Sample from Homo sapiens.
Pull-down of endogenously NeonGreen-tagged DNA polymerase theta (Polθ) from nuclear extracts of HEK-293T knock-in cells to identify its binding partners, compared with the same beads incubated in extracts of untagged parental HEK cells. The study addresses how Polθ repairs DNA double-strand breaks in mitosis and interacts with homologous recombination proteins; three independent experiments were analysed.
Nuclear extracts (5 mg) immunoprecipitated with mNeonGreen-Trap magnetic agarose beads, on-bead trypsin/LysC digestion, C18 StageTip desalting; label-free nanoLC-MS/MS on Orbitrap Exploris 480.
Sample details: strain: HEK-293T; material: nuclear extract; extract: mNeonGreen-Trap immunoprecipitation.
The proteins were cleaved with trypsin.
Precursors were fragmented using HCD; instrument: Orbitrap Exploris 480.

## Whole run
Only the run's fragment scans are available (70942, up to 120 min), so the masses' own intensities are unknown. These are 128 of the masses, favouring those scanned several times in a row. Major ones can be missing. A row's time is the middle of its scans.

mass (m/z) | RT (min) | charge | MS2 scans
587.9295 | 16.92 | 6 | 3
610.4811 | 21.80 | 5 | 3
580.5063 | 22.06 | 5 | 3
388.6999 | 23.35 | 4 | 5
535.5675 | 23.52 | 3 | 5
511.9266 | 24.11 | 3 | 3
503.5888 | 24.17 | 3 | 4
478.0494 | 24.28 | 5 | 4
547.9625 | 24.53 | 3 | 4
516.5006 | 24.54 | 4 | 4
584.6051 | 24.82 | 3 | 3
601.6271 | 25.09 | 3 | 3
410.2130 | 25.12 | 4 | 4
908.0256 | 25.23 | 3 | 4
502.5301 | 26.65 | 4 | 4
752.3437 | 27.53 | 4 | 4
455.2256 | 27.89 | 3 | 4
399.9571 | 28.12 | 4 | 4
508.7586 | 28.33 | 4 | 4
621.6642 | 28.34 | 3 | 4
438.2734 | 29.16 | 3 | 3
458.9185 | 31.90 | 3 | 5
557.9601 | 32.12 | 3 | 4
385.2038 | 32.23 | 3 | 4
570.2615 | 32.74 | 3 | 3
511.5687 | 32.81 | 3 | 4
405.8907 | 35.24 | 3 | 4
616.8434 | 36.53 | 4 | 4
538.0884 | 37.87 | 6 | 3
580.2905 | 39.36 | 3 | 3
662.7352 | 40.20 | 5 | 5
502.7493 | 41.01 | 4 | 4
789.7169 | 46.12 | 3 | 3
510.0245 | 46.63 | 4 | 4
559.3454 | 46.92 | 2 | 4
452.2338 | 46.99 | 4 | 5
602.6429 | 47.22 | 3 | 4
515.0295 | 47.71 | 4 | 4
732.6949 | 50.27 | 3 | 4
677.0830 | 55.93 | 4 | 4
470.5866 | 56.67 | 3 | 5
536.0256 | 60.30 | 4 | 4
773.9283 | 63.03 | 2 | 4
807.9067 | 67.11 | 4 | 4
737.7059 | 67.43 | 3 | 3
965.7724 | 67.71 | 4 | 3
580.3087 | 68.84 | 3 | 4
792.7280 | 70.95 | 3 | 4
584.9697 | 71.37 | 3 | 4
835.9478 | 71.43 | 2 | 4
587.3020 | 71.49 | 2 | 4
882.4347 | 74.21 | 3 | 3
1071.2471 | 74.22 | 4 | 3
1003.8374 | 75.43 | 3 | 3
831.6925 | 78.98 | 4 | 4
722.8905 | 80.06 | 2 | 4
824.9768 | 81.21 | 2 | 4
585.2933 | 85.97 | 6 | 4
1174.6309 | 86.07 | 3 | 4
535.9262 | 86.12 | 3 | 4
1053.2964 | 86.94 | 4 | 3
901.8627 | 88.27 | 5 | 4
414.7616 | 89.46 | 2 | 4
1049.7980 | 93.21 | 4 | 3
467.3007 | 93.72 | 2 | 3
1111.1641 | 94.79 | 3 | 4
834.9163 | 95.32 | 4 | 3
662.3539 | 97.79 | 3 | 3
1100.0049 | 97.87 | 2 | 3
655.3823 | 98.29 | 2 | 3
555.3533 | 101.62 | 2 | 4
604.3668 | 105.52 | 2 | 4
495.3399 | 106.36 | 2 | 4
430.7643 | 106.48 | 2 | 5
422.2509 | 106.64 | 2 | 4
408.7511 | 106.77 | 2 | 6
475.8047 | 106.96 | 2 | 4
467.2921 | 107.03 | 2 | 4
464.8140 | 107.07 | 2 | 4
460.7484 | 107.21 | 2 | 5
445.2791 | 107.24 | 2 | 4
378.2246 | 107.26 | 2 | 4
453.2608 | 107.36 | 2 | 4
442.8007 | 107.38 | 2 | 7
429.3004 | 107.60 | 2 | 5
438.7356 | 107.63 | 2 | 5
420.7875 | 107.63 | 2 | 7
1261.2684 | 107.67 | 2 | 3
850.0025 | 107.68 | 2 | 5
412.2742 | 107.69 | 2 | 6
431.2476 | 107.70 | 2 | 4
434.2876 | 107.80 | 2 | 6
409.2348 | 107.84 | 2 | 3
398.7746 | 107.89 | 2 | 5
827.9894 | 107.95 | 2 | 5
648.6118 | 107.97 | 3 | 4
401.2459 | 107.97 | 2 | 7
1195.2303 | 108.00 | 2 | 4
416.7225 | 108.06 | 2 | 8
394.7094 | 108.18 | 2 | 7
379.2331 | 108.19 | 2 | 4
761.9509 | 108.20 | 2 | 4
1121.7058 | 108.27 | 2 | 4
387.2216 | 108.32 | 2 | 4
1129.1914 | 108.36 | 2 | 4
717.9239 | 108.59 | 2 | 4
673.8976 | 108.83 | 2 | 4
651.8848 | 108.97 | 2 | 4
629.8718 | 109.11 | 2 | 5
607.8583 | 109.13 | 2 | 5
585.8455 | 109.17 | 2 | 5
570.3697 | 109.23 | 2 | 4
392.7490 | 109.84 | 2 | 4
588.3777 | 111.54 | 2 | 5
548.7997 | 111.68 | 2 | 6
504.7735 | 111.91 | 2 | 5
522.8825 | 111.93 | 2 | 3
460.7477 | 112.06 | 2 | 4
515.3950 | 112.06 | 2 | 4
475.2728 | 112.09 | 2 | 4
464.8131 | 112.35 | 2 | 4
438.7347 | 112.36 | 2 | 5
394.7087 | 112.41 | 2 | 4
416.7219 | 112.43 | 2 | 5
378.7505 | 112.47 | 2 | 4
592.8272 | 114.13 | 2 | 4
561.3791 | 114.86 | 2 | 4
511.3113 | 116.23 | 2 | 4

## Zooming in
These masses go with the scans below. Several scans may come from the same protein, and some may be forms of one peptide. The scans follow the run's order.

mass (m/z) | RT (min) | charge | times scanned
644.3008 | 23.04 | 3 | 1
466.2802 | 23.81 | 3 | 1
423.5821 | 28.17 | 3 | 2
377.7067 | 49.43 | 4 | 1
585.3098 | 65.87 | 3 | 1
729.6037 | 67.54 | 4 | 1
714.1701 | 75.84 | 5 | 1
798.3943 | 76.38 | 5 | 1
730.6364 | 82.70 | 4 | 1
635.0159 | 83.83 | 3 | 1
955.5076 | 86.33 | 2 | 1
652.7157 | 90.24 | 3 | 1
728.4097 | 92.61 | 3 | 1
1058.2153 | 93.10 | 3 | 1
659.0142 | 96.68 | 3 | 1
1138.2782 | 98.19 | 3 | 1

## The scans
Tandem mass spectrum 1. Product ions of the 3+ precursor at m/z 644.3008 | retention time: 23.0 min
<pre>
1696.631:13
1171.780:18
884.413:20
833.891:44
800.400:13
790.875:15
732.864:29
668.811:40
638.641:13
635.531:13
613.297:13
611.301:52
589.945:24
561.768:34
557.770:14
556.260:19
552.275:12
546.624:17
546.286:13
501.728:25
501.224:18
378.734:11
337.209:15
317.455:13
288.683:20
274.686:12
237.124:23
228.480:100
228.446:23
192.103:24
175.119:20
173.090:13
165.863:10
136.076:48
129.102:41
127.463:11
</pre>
Possible identities: {"YTSDKDVPSERNNYSR": "90%"}
Source protein: Pre-mRNA-splicing factor CWC22 homolog (CWC22, Q9HCG8)
Fragment matches:
175.119,y1+
561.768,y9++
611.301,y10++
668.811,y11++
732.864,y12++
833.891,y14++
556.260,y14+++
884.413,y15++
589.945,y15+++
237.124,a2+
136.076,imm Y

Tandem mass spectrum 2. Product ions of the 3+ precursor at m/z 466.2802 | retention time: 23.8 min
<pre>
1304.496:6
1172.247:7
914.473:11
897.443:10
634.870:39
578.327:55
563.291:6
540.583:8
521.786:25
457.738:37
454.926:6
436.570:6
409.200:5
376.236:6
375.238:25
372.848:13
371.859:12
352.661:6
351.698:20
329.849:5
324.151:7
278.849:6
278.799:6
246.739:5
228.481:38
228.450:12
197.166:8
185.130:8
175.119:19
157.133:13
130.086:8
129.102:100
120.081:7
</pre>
Possible identities: {"KLLKPDIERER": "99%"}
Source protein: Transcription elongation factor, mitochondrial (TEFM, Q96QE5)
Fragment matches:
175.119,y1+
351.698,y5++
914.473,y7+
457.738,y7++
521.786,y8++
578.327,y9++
634.870,y10++
897.443,y7-NH3+

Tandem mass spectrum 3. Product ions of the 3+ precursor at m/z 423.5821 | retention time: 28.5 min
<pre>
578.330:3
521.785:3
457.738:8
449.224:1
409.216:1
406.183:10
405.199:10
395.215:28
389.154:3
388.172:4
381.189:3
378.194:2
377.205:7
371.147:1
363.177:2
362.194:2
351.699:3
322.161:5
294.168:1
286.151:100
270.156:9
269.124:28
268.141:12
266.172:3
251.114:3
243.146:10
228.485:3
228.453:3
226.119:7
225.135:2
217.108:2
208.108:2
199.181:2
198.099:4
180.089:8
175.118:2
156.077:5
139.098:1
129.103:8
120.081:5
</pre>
Against scan 2, this peptide measures about 128.09 Da lighter. Recurring here: that scan's y1+, y5++, y7++, y8++ and y9++.
Possible identities: {"LLKPDIERER": "99%"}
Source protein: Transcription elongation factor, mitochondrial (TEFM, Q96QE5)
Fragment matches:
175.118,y1+
351.699,y5++
409.216,y6++
457.738,y7++
521.785,y8++
578.330,y9++
286.151,y2-H2O+
449.224,y7-NH3++
199.181,a2+

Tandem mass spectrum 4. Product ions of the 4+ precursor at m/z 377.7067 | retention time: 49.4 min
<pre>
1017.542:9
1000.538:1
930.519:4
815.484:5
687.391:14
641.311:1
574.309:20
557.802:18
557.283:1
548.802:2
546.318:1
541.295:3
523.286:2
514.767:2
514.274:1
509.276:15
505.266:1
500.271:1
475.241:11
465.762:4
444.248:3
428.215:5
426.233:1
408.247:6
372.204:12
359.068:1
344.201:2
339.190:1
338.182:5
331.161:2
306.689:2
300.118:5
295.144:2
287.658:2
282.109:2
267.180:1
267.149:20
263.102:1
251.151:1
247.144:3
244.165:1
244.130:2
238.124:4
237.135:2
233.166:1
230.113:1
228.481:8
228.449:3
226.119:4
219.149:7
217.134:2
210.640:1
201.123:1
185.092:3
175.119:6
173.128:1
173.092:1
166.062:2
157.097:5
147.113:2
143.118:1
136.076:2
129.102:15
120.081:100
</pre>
Possible identities: {"VFFPSDKIVHYR": "99%"}
Source protein: Transcription elongation factor, mitochondrial (TEFM, Q96QE5)
Fragment matches:
175.119,y1+
338.182,y2+
475.241,y3+
238.124,y3++
574.309,y4+
287.658,y4++
687.391,y5+
344.201,y5++
815.484,y6+
408.247,y6++
930.519,y7+
465.762,y7++
1017.542,y8+
509.276,y8++
557.802,y9++
372.204,y9+++
247.144,b2+
557.283,y4-NH3+
500.271,y8-H2O++
548.802,y9-H2O++
219.149,a2+
157.097,int PS-CO
185.092,int PS
237.135,int VH
244.130,int DK
267.149,int FF-CO
282.109,int PSD-H2O
295.144,int FF
300.118,int PSD
331.161,int SDK
428.215,int PSDK
444.248,int SDKI
541.295,int PSDKI
120.081,imm F
136.076,imm Y

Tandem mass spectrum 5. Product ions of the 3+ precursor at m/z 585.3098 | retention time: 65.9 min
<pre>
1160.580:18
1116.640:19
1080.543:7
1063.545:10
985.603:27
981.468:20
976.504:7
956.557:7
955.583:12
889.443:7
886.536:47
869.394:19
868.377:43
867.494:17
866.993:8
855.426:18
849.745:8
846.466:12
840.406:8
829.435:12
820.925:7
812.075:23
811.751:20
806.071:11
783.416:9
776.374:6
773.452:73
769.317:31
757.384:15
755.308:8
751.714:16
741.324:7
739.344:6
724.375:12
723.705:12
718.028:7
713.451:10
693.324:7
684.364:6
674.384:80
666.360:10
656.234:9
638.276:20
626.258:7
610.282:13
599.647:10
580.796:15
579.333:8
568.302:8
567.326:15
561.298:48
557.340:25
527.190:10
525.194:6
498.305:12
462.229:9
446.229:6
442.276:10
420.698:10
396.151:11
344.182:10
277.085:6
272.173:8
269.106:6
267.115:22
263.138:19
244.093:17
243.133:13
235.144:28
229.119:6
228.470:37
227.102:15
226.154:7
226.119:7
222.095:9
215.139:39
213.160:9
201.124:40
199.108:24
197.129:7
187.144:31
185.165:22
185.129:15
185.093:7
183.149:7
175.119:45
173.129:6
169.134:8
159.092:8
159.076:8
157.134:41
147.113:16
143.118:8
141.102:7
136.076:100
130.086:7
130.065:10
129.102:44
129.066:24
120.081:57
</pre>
Possible identities: {"LEEEHMVIVIVRDTA": "99%"}
Source protein: Putative RNA-binding protein 15B (RBM15B, Q8NDT2)
Fragment matches:
462.229,y4+
561.298,y5+
674.384,y6+
773.452,y7+
886.536,y8+
985.603,y9+
1116.640,y10+
820.925,y14++
243.133,b2+
638.276,b5+
769.317,b6+
868.377,b7+
981.468,b8+
1080.543,b9+
215.139,a2+
344.182,a3+
610.282,a5+
741.324,a6+
396.151,int EEH
525.194,int EEEH
527.190,int EEHM

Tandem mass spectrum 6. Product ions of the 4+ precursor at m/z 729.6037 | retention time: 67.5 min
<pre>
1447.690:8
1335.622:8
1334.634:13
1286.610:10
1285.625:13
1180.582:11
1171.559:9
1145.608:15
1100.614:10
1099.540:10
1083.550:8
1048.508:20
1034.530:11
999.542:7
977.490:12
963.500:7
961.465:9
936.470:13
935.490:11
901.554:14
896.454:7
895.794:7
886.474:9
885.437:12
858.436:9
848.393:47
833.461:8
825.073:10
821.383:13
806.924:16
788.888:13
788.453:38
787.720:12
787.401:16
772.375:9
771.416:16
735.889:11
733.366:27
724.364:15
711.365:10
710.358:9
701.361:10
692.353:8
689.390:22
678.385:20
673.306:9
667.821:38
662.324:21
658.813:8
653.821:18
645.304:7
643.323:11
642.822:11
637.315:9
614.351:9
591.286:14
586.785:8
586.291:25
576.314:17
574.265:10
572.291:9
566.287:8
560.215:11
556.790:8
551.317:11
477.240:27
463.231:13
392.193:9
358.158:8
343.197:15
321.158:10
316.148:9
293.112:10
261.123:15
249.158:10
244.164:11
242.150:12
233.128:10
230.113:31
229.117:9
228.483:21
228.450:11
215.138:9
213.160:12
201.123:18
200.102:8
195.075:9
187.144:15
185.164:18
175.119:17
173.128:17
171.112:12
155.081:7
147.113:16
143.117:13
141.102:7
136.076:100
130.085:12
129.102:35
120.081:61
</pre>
Possible identities: {"TIDHVKGDSFAYIQYESLDAAQAACAK": "99%"}
Source protein: Putative RNA-binding protein 15B (RBM15B, Q8NDT2)
Fragment matches:
147.113,y1+
321.158,y3+
392.193,y4+
463.231,y5+
591.286,y6+
662.324,y7+
733.366,y8+
848.393,y9+
961.465,y10+
1048.508,y11+
215.138,b2+
566.287,b5+
477.240,b9++
1171.559,b11+
586.291,b11++
1334.634,b12+
667.821,b12++
724.364,b13++
129.102,y1-H2O+
130.085,y1-NH3+
201.123,y2-NH3+
574.265,y6-NH3+
645.304,y7-NH3+
658.813,b12-H2O++
187.144,a2+
316.148,int SLD
120.081,imm F
136.076,imm Y

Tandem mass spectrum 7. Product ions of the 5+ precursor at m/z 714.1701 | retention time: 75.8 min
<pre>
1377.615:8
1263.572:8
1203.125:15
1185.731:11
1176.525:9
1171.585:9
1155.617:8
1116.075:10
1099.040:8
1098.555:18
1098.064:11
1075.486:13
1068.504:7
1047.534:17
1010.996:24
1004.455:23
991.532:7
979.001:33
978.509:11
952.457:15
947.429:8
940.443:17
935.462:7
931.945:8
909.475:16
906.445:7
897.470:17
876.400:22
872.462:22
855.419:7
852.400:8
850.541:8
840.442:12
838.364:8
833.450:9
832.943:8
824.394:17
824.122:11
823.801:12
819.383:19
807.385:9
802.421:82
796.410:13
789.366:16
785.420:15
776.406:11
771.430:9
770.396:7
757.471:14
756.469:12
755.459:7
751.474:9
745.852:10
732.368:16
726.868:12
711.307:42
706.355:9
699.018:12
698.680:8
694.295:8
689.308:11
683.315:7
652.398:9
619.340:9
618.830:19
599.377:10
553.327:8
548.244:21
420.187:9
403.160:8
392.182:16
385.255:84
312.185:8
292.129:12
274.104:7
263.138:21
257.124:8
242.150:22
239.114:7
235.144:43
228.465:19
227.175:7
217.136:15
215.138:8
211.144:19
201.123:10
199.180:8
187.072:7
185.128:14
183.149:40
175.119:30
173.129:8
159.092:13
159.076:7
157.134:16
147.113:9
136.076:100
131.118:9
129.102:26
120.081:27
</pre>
Possible identities: {"YQQQYLQPLPLTHYELVTDAFGHRAPDPLR": "99%"}
Source protein: RNA-binding protein 15 (RBM15, Q96T37)
Fragment matches:
175.119,y1+
385.255,y3+
618.830,y11++
726.868,y13++
776.406,y14++
832.943,y15++
897.470,y16++
979.001,y17++
1047.534,y18++
698.680,y18+++
1098.064,y19++
732.368,y19+++
1203.125,y21++
802.421,y21+++
872.462,y23+++
292.129,b2+
420.187,b3+
548.244,b4+
711.307,b5+
824.394,b6+
952.457,b7+
403.160,b3-NH3+
694.295,b5-NH3+
683.315,a5+
159.076,int DA-CO
173.129,int VT-CO
183.149,int PL-CO
187.072,int DA
201.123,int VT
211.144,int PL
215.138,int LT
239.114,int TH
242.150,int LQ
257.124,int QQ
120.081,imm F
136.076,imm Y
699.018,y18+++ iso1
833.450,y15++ iso1

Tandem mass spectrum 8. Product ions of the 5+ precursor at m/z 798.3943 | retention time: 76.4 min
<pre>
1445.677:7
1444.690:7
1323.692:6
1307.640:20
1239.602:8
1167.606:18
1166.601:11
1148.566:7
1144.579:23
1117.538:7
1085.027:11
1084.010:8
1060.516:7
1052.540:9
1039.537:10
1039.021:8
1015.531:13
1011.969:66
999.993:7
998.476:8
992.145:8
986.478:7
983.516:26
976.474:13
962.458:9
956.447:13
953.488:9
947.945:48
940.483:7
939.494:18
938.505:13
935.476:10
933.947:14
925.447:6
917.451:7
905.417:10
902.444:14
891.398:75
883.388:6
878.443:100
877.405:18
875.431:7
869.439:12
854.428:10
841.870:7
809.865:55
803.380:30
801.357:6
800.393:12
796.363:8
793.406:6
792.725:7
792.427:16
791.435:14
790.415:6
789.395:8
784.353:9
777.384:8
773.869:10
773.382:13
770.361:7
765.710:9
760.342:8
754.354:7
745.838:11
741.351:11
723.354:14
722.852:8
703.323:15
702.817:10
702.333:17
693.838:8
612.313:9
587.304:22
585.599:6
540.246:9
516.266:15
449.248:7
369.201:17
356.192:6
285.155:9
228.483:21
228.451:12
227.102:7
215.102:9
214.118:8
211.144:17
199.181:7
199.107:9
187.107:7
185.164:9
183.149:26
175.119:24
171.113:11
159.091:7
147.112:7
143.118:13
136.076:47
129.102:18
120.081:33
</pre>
Possible identities: {"VDFADTEHRYQQQYLQPLPLTHYELVTDAFGHR": "99%"}
Source protein: RNA-binding protein 15 (RBM15, Q96T37)
Fragment matches:
175.119,y1+
369.201,y3+
516.266,y4+
587.304,y5+
702.333,y6+
803.380,y7+
902.444,y8+
1015.531,y9+
1144.579,y10+
1307.640,y11+
1444.690,y12+
722.852,y12++
773.382,y13++
878.443,y15++
983.516,y17++
215.102,b2+
745.838,b12++
809.865,b13++
540.246,b13+++
891.398,b14++
947.945,b15++
1011.969,b16++
777.384,b19+++
869.439,y15-H2O++
1039.021,y18-NH3++
801.357,b13-NH3++
187.107,a2+
183.149,int PL-CO
211.144,int PL
449.248,int PLTH
612.313,int PLTHY
120.081,imm F
136.076,imm Y

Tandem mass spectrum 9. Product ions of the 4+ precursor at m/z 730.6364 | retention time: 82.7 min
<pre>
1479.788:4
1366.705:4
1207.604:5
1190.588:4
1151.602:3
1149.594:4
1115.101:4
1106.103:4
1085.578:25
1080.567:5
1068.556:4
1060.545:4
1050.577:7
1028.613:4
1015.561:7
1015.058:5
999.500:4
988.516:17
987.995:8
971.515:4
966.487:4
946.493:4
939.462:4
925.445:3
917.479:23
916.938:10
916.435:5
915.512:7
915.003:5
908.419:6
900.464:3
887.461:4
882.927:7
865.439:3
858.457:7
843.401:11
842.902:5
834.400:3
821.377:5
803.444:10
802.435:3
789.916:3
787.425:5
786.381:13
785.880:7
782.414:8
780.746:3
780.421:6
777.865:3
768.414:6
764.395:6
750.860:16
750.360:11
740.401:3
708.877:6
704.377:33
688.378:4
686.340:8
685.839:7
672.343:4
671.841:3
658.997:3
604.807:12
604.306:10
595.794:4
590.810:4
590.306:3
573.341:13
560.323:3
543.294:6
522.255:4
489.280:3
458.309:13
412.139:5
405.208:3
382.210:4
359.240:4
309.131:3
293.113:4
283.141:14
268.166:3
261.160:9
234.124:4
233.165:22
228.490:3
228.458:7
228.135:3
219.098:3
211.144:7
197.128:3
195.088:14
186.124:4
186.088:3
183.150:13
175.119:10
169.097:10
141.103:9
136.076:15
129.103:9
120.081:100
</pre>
Possible identities: {"LFSSEQQASILHVLNTASTKELEAFR": "90%"}
Source protein: Transcription elongation factor, mitochondrial (TEFM, Q96QE5)
Fragment matches:
175.119,y1+
764.395,y6+
1080.567,y9+
1151.602,y10+
1366.705,y12+
1479.788,y13+
740.401,y13++
858.457,y15++
915.003,y16++
1015.058,y18++
1050.577,y19++
261.160,b2+
1106.103,y20-NH3++
768.414,b14-H2O++
233.165,a2+
120.081,imm F
915.512,y16++ iso1
1015.561,y18++ iso1
Probably co-isolated: GHNCPKPVLNFYEANFPANVMDVIAR (4+), giving b2+ 195.088, b3+ 309.131, y3+ 359.240, b4+ 412.139, y4+ 458.309, y6+ 704.377, y7+ 803.444, b9+ 946.493, y10+ 1085.578, b11+ 1207.604

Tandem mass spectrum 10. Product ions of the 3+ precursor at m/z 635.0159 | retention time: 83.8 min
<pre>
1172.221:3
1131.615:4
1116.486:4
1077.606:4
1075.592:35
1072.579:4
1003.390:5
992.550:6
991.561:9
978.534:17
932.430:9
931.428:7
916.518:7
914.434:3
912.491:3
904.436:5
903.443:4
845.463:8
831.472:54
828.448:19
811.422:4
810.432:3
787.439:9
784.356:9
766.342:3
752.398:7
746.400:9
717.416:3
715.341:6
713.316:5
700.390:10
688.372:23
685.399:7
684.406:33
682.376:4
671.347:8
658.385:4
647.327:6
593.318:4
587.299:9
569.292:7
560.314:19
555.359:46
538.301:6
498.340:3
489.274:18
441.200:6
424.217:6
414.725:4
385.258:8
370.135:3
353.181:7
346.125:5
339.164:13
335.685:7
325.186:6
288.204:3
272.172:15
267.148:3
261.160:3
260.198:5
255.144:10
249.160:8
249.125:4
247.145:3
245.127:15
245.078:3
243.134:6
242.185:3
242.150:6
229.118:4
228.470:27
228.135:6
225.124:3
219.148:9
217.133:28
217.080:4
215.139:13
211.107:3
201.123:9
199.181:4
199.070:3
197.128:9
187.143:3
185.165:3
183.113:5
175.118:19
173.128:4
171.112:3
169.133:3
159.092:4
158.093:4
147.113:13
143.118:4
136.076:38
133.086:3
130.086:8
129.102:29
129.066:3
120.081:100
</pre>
Possible identities: {"LKDETLQPFFEGLLPR": "99%"}
Source protein: Pre-mRNA-splicing factor CWC22 homolog (CWC22, Q9HCG8)
Fragment matches:
175.118,y1+
272.172,y2+
385.258,y3+
498.340,y4+
555.359,y5+
684.406,y6+
831.472,y7+
978.534,y8+
1075.592,y9+
538.301,y9++
242.185,b2+
587.299,b5+
700.390,b6+
828.448,b7+
414.725,b7++
1072.579,b9+
158.093,y1-NH3+
255.144,y2-NH3+
593.318,y10-H2O++
569.292,b5-H2O+
682.376,b6-H2O+
810.432,b7-H2O+
811.422,b7-NH3+
143.118,int GL-CO
171.112,int GL
187.143,int TL-CO
197.128,int TL-H2O
215.139,int TL
217.080,int DE-CO
217.133,int PF-CO
242.150,int LQ
245.078,int DE
245.127,int PF
346.125,int DET
120.081,imm F

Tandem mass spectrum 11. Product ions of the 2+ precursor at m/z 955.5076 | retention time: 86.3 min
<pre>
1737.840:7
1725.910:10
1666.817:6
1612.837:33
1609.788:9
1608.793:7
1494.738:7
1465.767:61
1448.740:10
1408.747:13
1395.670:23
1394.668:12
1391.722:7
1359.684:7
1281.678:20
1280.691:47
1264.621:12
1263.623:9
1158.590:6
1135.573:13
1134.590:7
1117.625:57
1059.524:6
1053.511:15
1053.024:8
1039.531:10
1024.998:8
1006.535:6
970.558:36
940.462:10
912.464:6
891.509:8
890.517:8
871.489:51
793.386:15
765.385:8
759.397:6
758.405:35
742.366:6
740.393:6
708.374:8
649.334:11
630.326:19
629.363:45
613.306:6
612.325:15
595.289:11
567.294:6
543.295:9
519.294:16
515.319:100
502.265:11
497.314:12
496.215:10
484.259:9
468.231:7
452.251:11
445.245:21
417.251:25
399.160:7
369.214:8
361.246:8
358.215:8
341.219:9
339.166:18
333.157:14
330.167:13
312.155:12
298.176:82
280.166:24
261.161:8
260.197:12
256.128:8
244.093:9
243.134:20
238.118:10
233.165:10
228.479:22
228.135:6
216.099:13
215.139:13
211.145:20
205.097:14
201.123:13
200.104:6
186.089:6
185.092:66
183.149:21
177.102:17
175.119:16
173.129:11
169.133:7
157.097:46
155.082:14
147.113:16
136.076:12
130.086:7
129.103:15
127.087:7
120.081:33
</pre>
Possible identities: {"SPLFGQYFVLENPGTIK": "99%"}
Source protein: Mitochondrial amidoxime-reducing component 1 (MTARC1, Q5VT66)
Fragment matches:
147.113,y1+
260.197,y2+
361.246,y3+
515.319,y5+
629.363,y6+
758.405,y7+
871.489,y8+
970.558,y9+
1117.625,y10+
1280.691,y11+
1408.747,y12+
1465.767,y13+
1612.837,y14+
1725.910,y15+
185.092,b2+
298.176,b3+
445.245,b4+
502.265,b5+
630.326,b6+
793.386,b7+
940.462,b8+
1039.531,b9+
129.103,y1-H2O+
130.086,y1-NH3+
740.393,y7-H2O+
1391.722,y12-NH3+
1448.740,y13-NH3+
280.166,b3-H2O+
484.259,b5-H2O+
1134.590,b10-H2O+
1135.573,b10-NH3+
1264.621,b11-NH3+
157.097,a2+
417.251,a4+
912.464,a8+
127.087,int PG-CO
155.082,int PG
177.102,int FG-CO
183.149,int PL-CO
186.089,int GQ
205.097,int FG
211.145,int PL
215.139,int TI
216.099,int EN-CO
233.165,int LF-CO
238.118,int PGT-H2O
244.093,int EN
256.128,int PGT
261.161,int LF
333.157,int FGQ
358.215,int PLF
369.214,int PGTI
543.295,int PLFGQ
120.081,imm F
136.076,imm Y
Probably co-isolated: LESLSQVGPVNENVMEEDLKTMIER (3+), giving y1+ 175.119, b2+ 243.134, b3+ 330.167, y5+ 649.334, y7+ 890.517, y10+ 1263.623, y11+ 1394.668

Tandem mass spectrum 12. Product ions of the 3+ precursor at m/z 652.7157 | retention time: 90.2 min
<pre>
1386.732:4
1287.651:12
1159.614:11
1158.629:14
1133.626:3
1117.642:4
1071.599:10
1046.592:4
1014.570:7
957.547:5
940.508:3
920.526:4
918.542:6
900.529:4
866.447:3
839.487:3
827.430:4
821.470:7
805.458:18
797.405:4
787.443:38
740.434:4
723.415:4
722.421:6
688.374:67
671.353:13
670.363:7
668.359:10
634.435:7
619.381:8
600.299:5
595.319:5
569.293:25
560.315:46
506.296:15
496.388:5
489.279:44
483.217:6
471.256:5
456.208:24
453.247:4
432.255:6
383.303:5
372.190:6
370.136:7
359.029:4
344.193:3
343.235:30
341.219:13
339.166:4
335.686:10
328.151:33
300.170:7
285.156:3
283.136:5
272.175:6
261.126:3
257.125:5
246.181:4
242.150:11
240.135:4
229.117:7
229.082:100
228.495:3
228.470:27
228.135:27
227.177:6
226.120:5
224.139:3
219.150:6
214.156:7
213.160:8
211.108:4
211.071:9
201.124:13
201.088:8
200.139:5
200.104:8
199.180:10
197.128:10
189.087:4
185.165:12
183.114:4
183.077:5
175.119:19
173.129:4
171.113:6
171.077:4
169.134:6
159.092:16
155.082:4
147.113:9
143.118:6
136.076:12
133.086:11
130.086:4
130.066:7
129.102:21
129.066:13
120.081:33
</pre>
Possible identities: {"LLQQVGTVAQLWIYPVK": "99%"}
Source protein: Mitochondrial amidoxime-reducing component 1 (MTARC1, Q5VT66)
Fragment matches:
147.113,y1+
246.181,y2+
343.235,y3+
506.296,y4+
619.381,y5+
805.458,y6+
918.542,y7+
1046.592,y8+
1117.642,y9+
227.177,b2+
740.434,b7+
839.487,b8+
129.102,y1-H2O+
130.086,y1-NH3+
489.279,y4-NH3+
722.421,b7-H2O+
723.415,b7-NH3+
199.180,a2+
136.076,imm Y
159.092,imm W

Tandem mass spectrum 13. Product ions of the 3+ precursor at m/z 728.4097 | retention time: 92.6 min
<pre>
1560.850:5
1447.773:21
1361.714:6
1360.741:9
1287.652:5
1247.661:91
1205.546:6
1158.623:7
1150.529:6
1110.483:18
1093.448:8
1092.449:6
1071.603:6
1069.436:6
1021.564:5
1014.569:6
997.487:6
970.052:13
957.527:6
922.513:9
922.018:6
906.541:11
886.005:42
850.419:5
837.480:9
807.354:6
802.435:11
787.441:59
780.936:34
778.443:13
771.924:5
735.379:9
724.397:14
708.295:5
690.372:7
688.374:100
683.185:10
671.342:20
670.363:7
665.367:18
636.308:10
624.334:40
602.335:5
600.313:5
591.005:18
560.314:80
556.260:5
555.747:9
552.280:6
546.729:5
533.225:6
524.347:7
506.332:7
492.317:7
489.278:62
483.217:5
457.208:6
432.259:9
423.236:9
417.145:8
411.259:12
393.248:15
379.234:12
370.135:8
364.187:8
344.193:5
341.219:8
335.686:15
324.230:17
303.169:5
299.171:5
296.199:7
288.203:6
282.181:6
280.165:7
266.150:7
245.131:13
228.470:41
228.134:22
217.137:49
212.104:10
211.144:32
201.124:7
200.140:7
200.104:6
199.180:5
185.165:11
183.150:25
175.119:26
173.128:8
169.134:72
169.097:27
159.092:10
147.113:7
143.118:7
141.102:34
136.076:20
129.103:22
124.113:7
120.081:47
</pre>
Possible identities: {"LMPAPLLSLPEDKILETFR": "99%"}
Source protein: Ubiquitin carboxyl-terminal hydrolase 42 (USP42, Q9H9J4)
Fragment matches:
175.119,y1+
423.236,y3+
552.280,y4+
665.367,y5+
778.443,y6+
906.541,y7+
1021.564,y8+
1247.661,y10+
624.334,y10++
1360.741,y11+
1447.773,y12+
724.397,y12++
1560.850,y13+
780.936,y13++
837.480,y14++
886.005,y15++
970.052,y17++
245.131,b2+
771.924,y13-H2O++
922.513,b17-H2O++
217.137,a2+
266.150,int PAP
282.181,int APL
324.230,int PLL
379.234,int PAPL
411.259,int PLLS
492.317,int PAPLL
524.347,int PLLSL
120.081,imm F

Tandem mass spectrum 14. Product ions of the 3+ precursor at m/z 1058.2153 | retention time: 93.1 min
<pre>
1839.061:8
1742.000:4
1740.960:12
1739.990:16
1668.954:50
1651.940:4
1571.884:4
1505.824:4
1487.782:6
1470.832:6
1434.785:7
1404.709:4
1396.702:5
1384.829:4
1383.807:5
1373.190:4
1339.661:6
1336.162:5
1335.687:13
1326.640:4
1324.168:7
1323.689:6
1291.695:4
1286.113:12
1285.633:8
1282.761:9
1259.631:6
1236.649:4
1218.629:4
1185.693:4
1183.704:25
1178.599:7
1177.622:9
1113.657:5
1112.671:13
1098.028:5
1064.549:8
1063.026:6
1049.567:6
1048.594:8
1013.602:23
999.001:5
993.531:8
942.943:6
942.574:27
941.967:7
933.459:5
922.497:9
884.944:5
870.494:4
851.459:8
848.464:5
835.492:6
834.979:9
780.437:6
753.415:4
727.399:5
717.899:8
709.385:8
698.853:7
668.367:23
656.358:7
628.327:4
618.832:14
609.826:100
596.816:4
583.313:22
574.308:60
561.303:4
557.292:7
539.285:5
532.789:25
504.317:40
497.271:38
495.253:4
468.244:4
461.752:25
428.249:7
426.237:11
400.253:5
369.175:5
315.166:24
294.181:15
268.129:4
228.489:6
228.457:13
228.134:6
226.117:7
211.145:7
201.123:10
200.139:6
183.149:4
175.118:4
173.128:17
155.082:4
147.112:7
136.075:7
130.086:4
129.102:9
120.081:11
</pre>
Possible identities: {"SINIVEHRENFGPFQNLESLMNVPLFK": "95%"}
Source protein: Transcription elongation factor, mitochondrial (TEFM, Q96QE5)
Fragment matches:
147.112,y1+
294.181,y2+
504.317,y4+
848.464,y7+
1048.594,y9+
1177.622,y10+
1373.190,y23++
201.123,b2+
315.166,b3+
428.249,b4+
656.358,b6+
596.816,b10++
1339.661,b11+
1396.702,b12+
698.853,b12++
884.944,b15++
941.967,b16++
1063.026,b18++
1285.633,b22++
129.102,y1-H2O+
130.086,y1-NH3+
933.459,b16-NH3++
1098.028,b19-NH3++
1326.640,b23-NH3++
173.128,a2+
400.253,a4+
120.081,imm F

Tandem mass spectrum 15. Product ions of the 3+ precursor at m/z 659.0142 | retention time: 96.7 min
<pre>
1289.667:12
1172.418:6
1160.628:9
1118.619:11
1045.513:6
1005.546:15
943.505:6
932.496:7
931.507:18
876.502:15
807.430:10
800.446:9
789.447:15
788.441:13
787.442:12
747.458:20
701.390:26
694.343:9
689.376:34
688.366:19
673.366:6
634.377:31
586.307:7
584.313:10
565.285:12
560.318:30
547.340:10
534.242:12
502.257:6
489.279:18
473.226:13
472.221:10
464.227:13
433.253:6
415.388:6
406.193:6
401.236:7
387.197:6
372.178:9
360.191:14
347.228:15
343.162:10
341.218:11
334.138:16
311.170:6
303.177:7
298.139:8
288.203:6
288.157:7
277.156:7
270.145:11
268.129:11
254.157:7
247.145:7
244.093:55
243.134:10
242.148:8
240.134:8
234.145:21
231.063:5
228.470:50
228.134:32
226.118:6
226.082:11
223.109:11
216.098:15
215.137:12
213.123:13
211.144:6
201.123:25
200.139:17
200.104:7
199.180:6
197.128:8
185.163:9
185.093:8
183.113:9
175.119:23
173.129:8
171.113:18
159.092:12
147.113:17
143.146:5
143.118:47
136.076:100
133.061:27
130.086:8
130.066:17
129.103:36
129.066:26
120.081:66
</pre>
Possible identities: {"GIYSSSVYLEEISSIISK": "99%"}
Source protein: Transcription elongation factor, mitochondrial (TEFM, Q96QE5)
Fragment matches:
147.113,y1+
234.145,y2+
347.228,y3+
547.340,y5+
634.377,y6+
747.458,y7+
876.502,y8+
1005.546,y9+
171.113,b2+
694.343,b7+
129.103,y1-H2O+
130.086,y1-NH3+
143.118,a2+
270.145,int ISS-H2O
288.157,int ISS
372.178,int LEE
401.236,int ISSI
136.076,imm Y

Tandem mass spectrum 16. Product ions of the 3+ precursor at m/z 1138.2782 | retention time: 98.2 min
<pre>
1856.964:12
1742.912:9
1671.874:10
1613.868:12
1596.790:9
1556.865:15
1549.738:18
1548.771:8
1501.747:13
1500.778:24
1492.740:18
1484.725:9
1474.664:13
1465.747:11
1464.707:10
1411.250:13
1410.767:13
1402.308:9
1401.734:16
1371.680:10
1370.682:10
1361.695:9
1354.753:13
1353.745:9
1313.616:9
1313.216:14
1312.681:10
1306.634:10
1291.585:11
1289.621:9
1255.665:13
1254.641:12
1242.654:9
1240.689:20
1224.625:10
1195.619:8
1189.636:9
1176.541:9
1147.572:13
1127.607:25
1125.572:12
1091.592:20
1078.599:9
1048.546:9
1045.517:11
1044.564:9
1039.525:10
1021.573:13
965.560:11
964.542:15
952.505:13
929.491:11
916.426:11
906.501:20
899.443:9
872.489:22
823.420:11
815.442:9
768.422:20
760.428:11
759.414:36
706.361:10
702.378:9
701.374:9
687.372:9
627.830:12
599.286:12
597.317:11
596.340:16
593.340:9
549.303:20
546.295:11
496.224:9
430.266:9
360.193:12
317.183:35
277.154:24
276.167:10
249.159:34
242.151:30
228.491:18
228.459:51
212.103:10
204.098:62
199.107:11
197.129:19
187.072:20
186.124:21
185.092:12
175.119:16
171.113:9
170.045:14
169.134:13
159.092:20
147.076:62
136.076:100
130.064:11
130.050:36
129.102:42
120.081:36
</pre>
Possible identities: {"LYGKSPLFGQYFVLENPGTIKVGDPVYLLGQ": "99%"}
Source protein: Mitochondrial amidoxime-reducing component 1 (MTARC1, Q5VT66)
Fragment matches:
147.076,y1+
204.098,y2+
317.183,y3+
430.266,y4+
593.340,y5+
1556.865,y15+
277.154,b2+
549.303,b5+
906.501,b8+
1091.592,b10+
546.295,b10++
1254.641,b11+
627.830,b11++
1401.734,b12+
701.374,b12++
1500.778,b13+
1613.868,b14+
1742.912,b15+
1856.964,b16+
1312.681,b24++
1410.767,b26++
130.050,y1-NH3+
187.072,y2-NH3+
249.159,a2+
360.193,int PVY
120.081,imm F
136.076,imm Y

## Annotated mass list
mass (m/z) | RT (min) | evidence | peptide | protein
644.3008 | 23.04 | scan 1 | YTSDKDVPSERNNYSR | CWC22
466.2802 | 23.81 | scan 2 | KLLKPDIERER | TEFM
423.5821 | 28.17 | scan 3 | LLKPDIERER | TEFM
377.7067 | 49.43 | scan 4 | VFFPSDKIVHYR | TEFM
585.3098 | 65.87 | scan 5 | LEEEHMVIVIVRDTA | RBM15B
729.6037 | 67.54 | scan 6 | TIDHVKGDSFAYIQYESLDAAQAACAK | RBM15B
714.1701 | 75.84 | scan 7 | YQQQYLQPLPLTHYELVTDAFGHRAPDPLR | RBM15
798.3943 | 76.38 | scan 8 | VDFADTEHRYQQQYLQPLPLTHYELVTDAFGHR | RBM15
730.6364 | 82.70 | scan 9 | LFSSEQQASILHVLNTASTKELEAFR | TEFM
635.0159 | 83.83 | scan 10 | LKDETLQPFFEGLLPR | CWC22
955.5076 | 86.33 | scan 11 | SPLFGQYFVLENPGTIK | MTARC1
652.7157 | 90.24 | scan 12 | LLQQVGTVAQLWIYPVK | MTARC1
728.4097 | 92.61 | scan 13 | LMPAPLLSLPEDKILETFR | USP42
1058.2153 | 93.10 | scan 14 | SINIVEHRENFGPFQNLESLMNVPLFK | TEFM
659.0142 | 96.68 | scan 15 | GIYSSSVYLEEISSIISK | TEFM
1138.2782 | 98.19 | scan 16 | LYGKSPLFGQYFVLENPGTIKVGDPVYLLGQ | MTARC1

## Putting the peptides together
- Scans 1 and 10: 2 peptides of Pre-mRNA-splicing factor CWC22 homolog (CWC22, Q9HCG8). These scans cover residues 603-618 and 784-799 of its 908 residues.
- Scans 2, 3, 4, 9, 14 and 15: 6 peptides of Transcription elongation factor, mitochondrial (TEFM, Q96QE5). These scans cover residues 64-89, 96-122, 153-163, 205-222 and 315-326 of its 360 residues.
- Scans 5 and 6: 2 peptides of Putative RNA-binding protein 15B (RBM15B, Q8NDT2). These scans cover residues 446-472 and 876-890 of its 890 residues.
- Scans 7 and 8: 2 peptides of RNA-binding protein 15 (RBM15, Q96T37). These scans cover residues 524-562 of its 977 residues.
- Scans 11, 12 and 16: 3 peptides of Mitochondrial amidoxime-reducing component 1 (MTARC1, Q5VT66). These scans cover residues 51-67 and 307-337 of its 337 residues.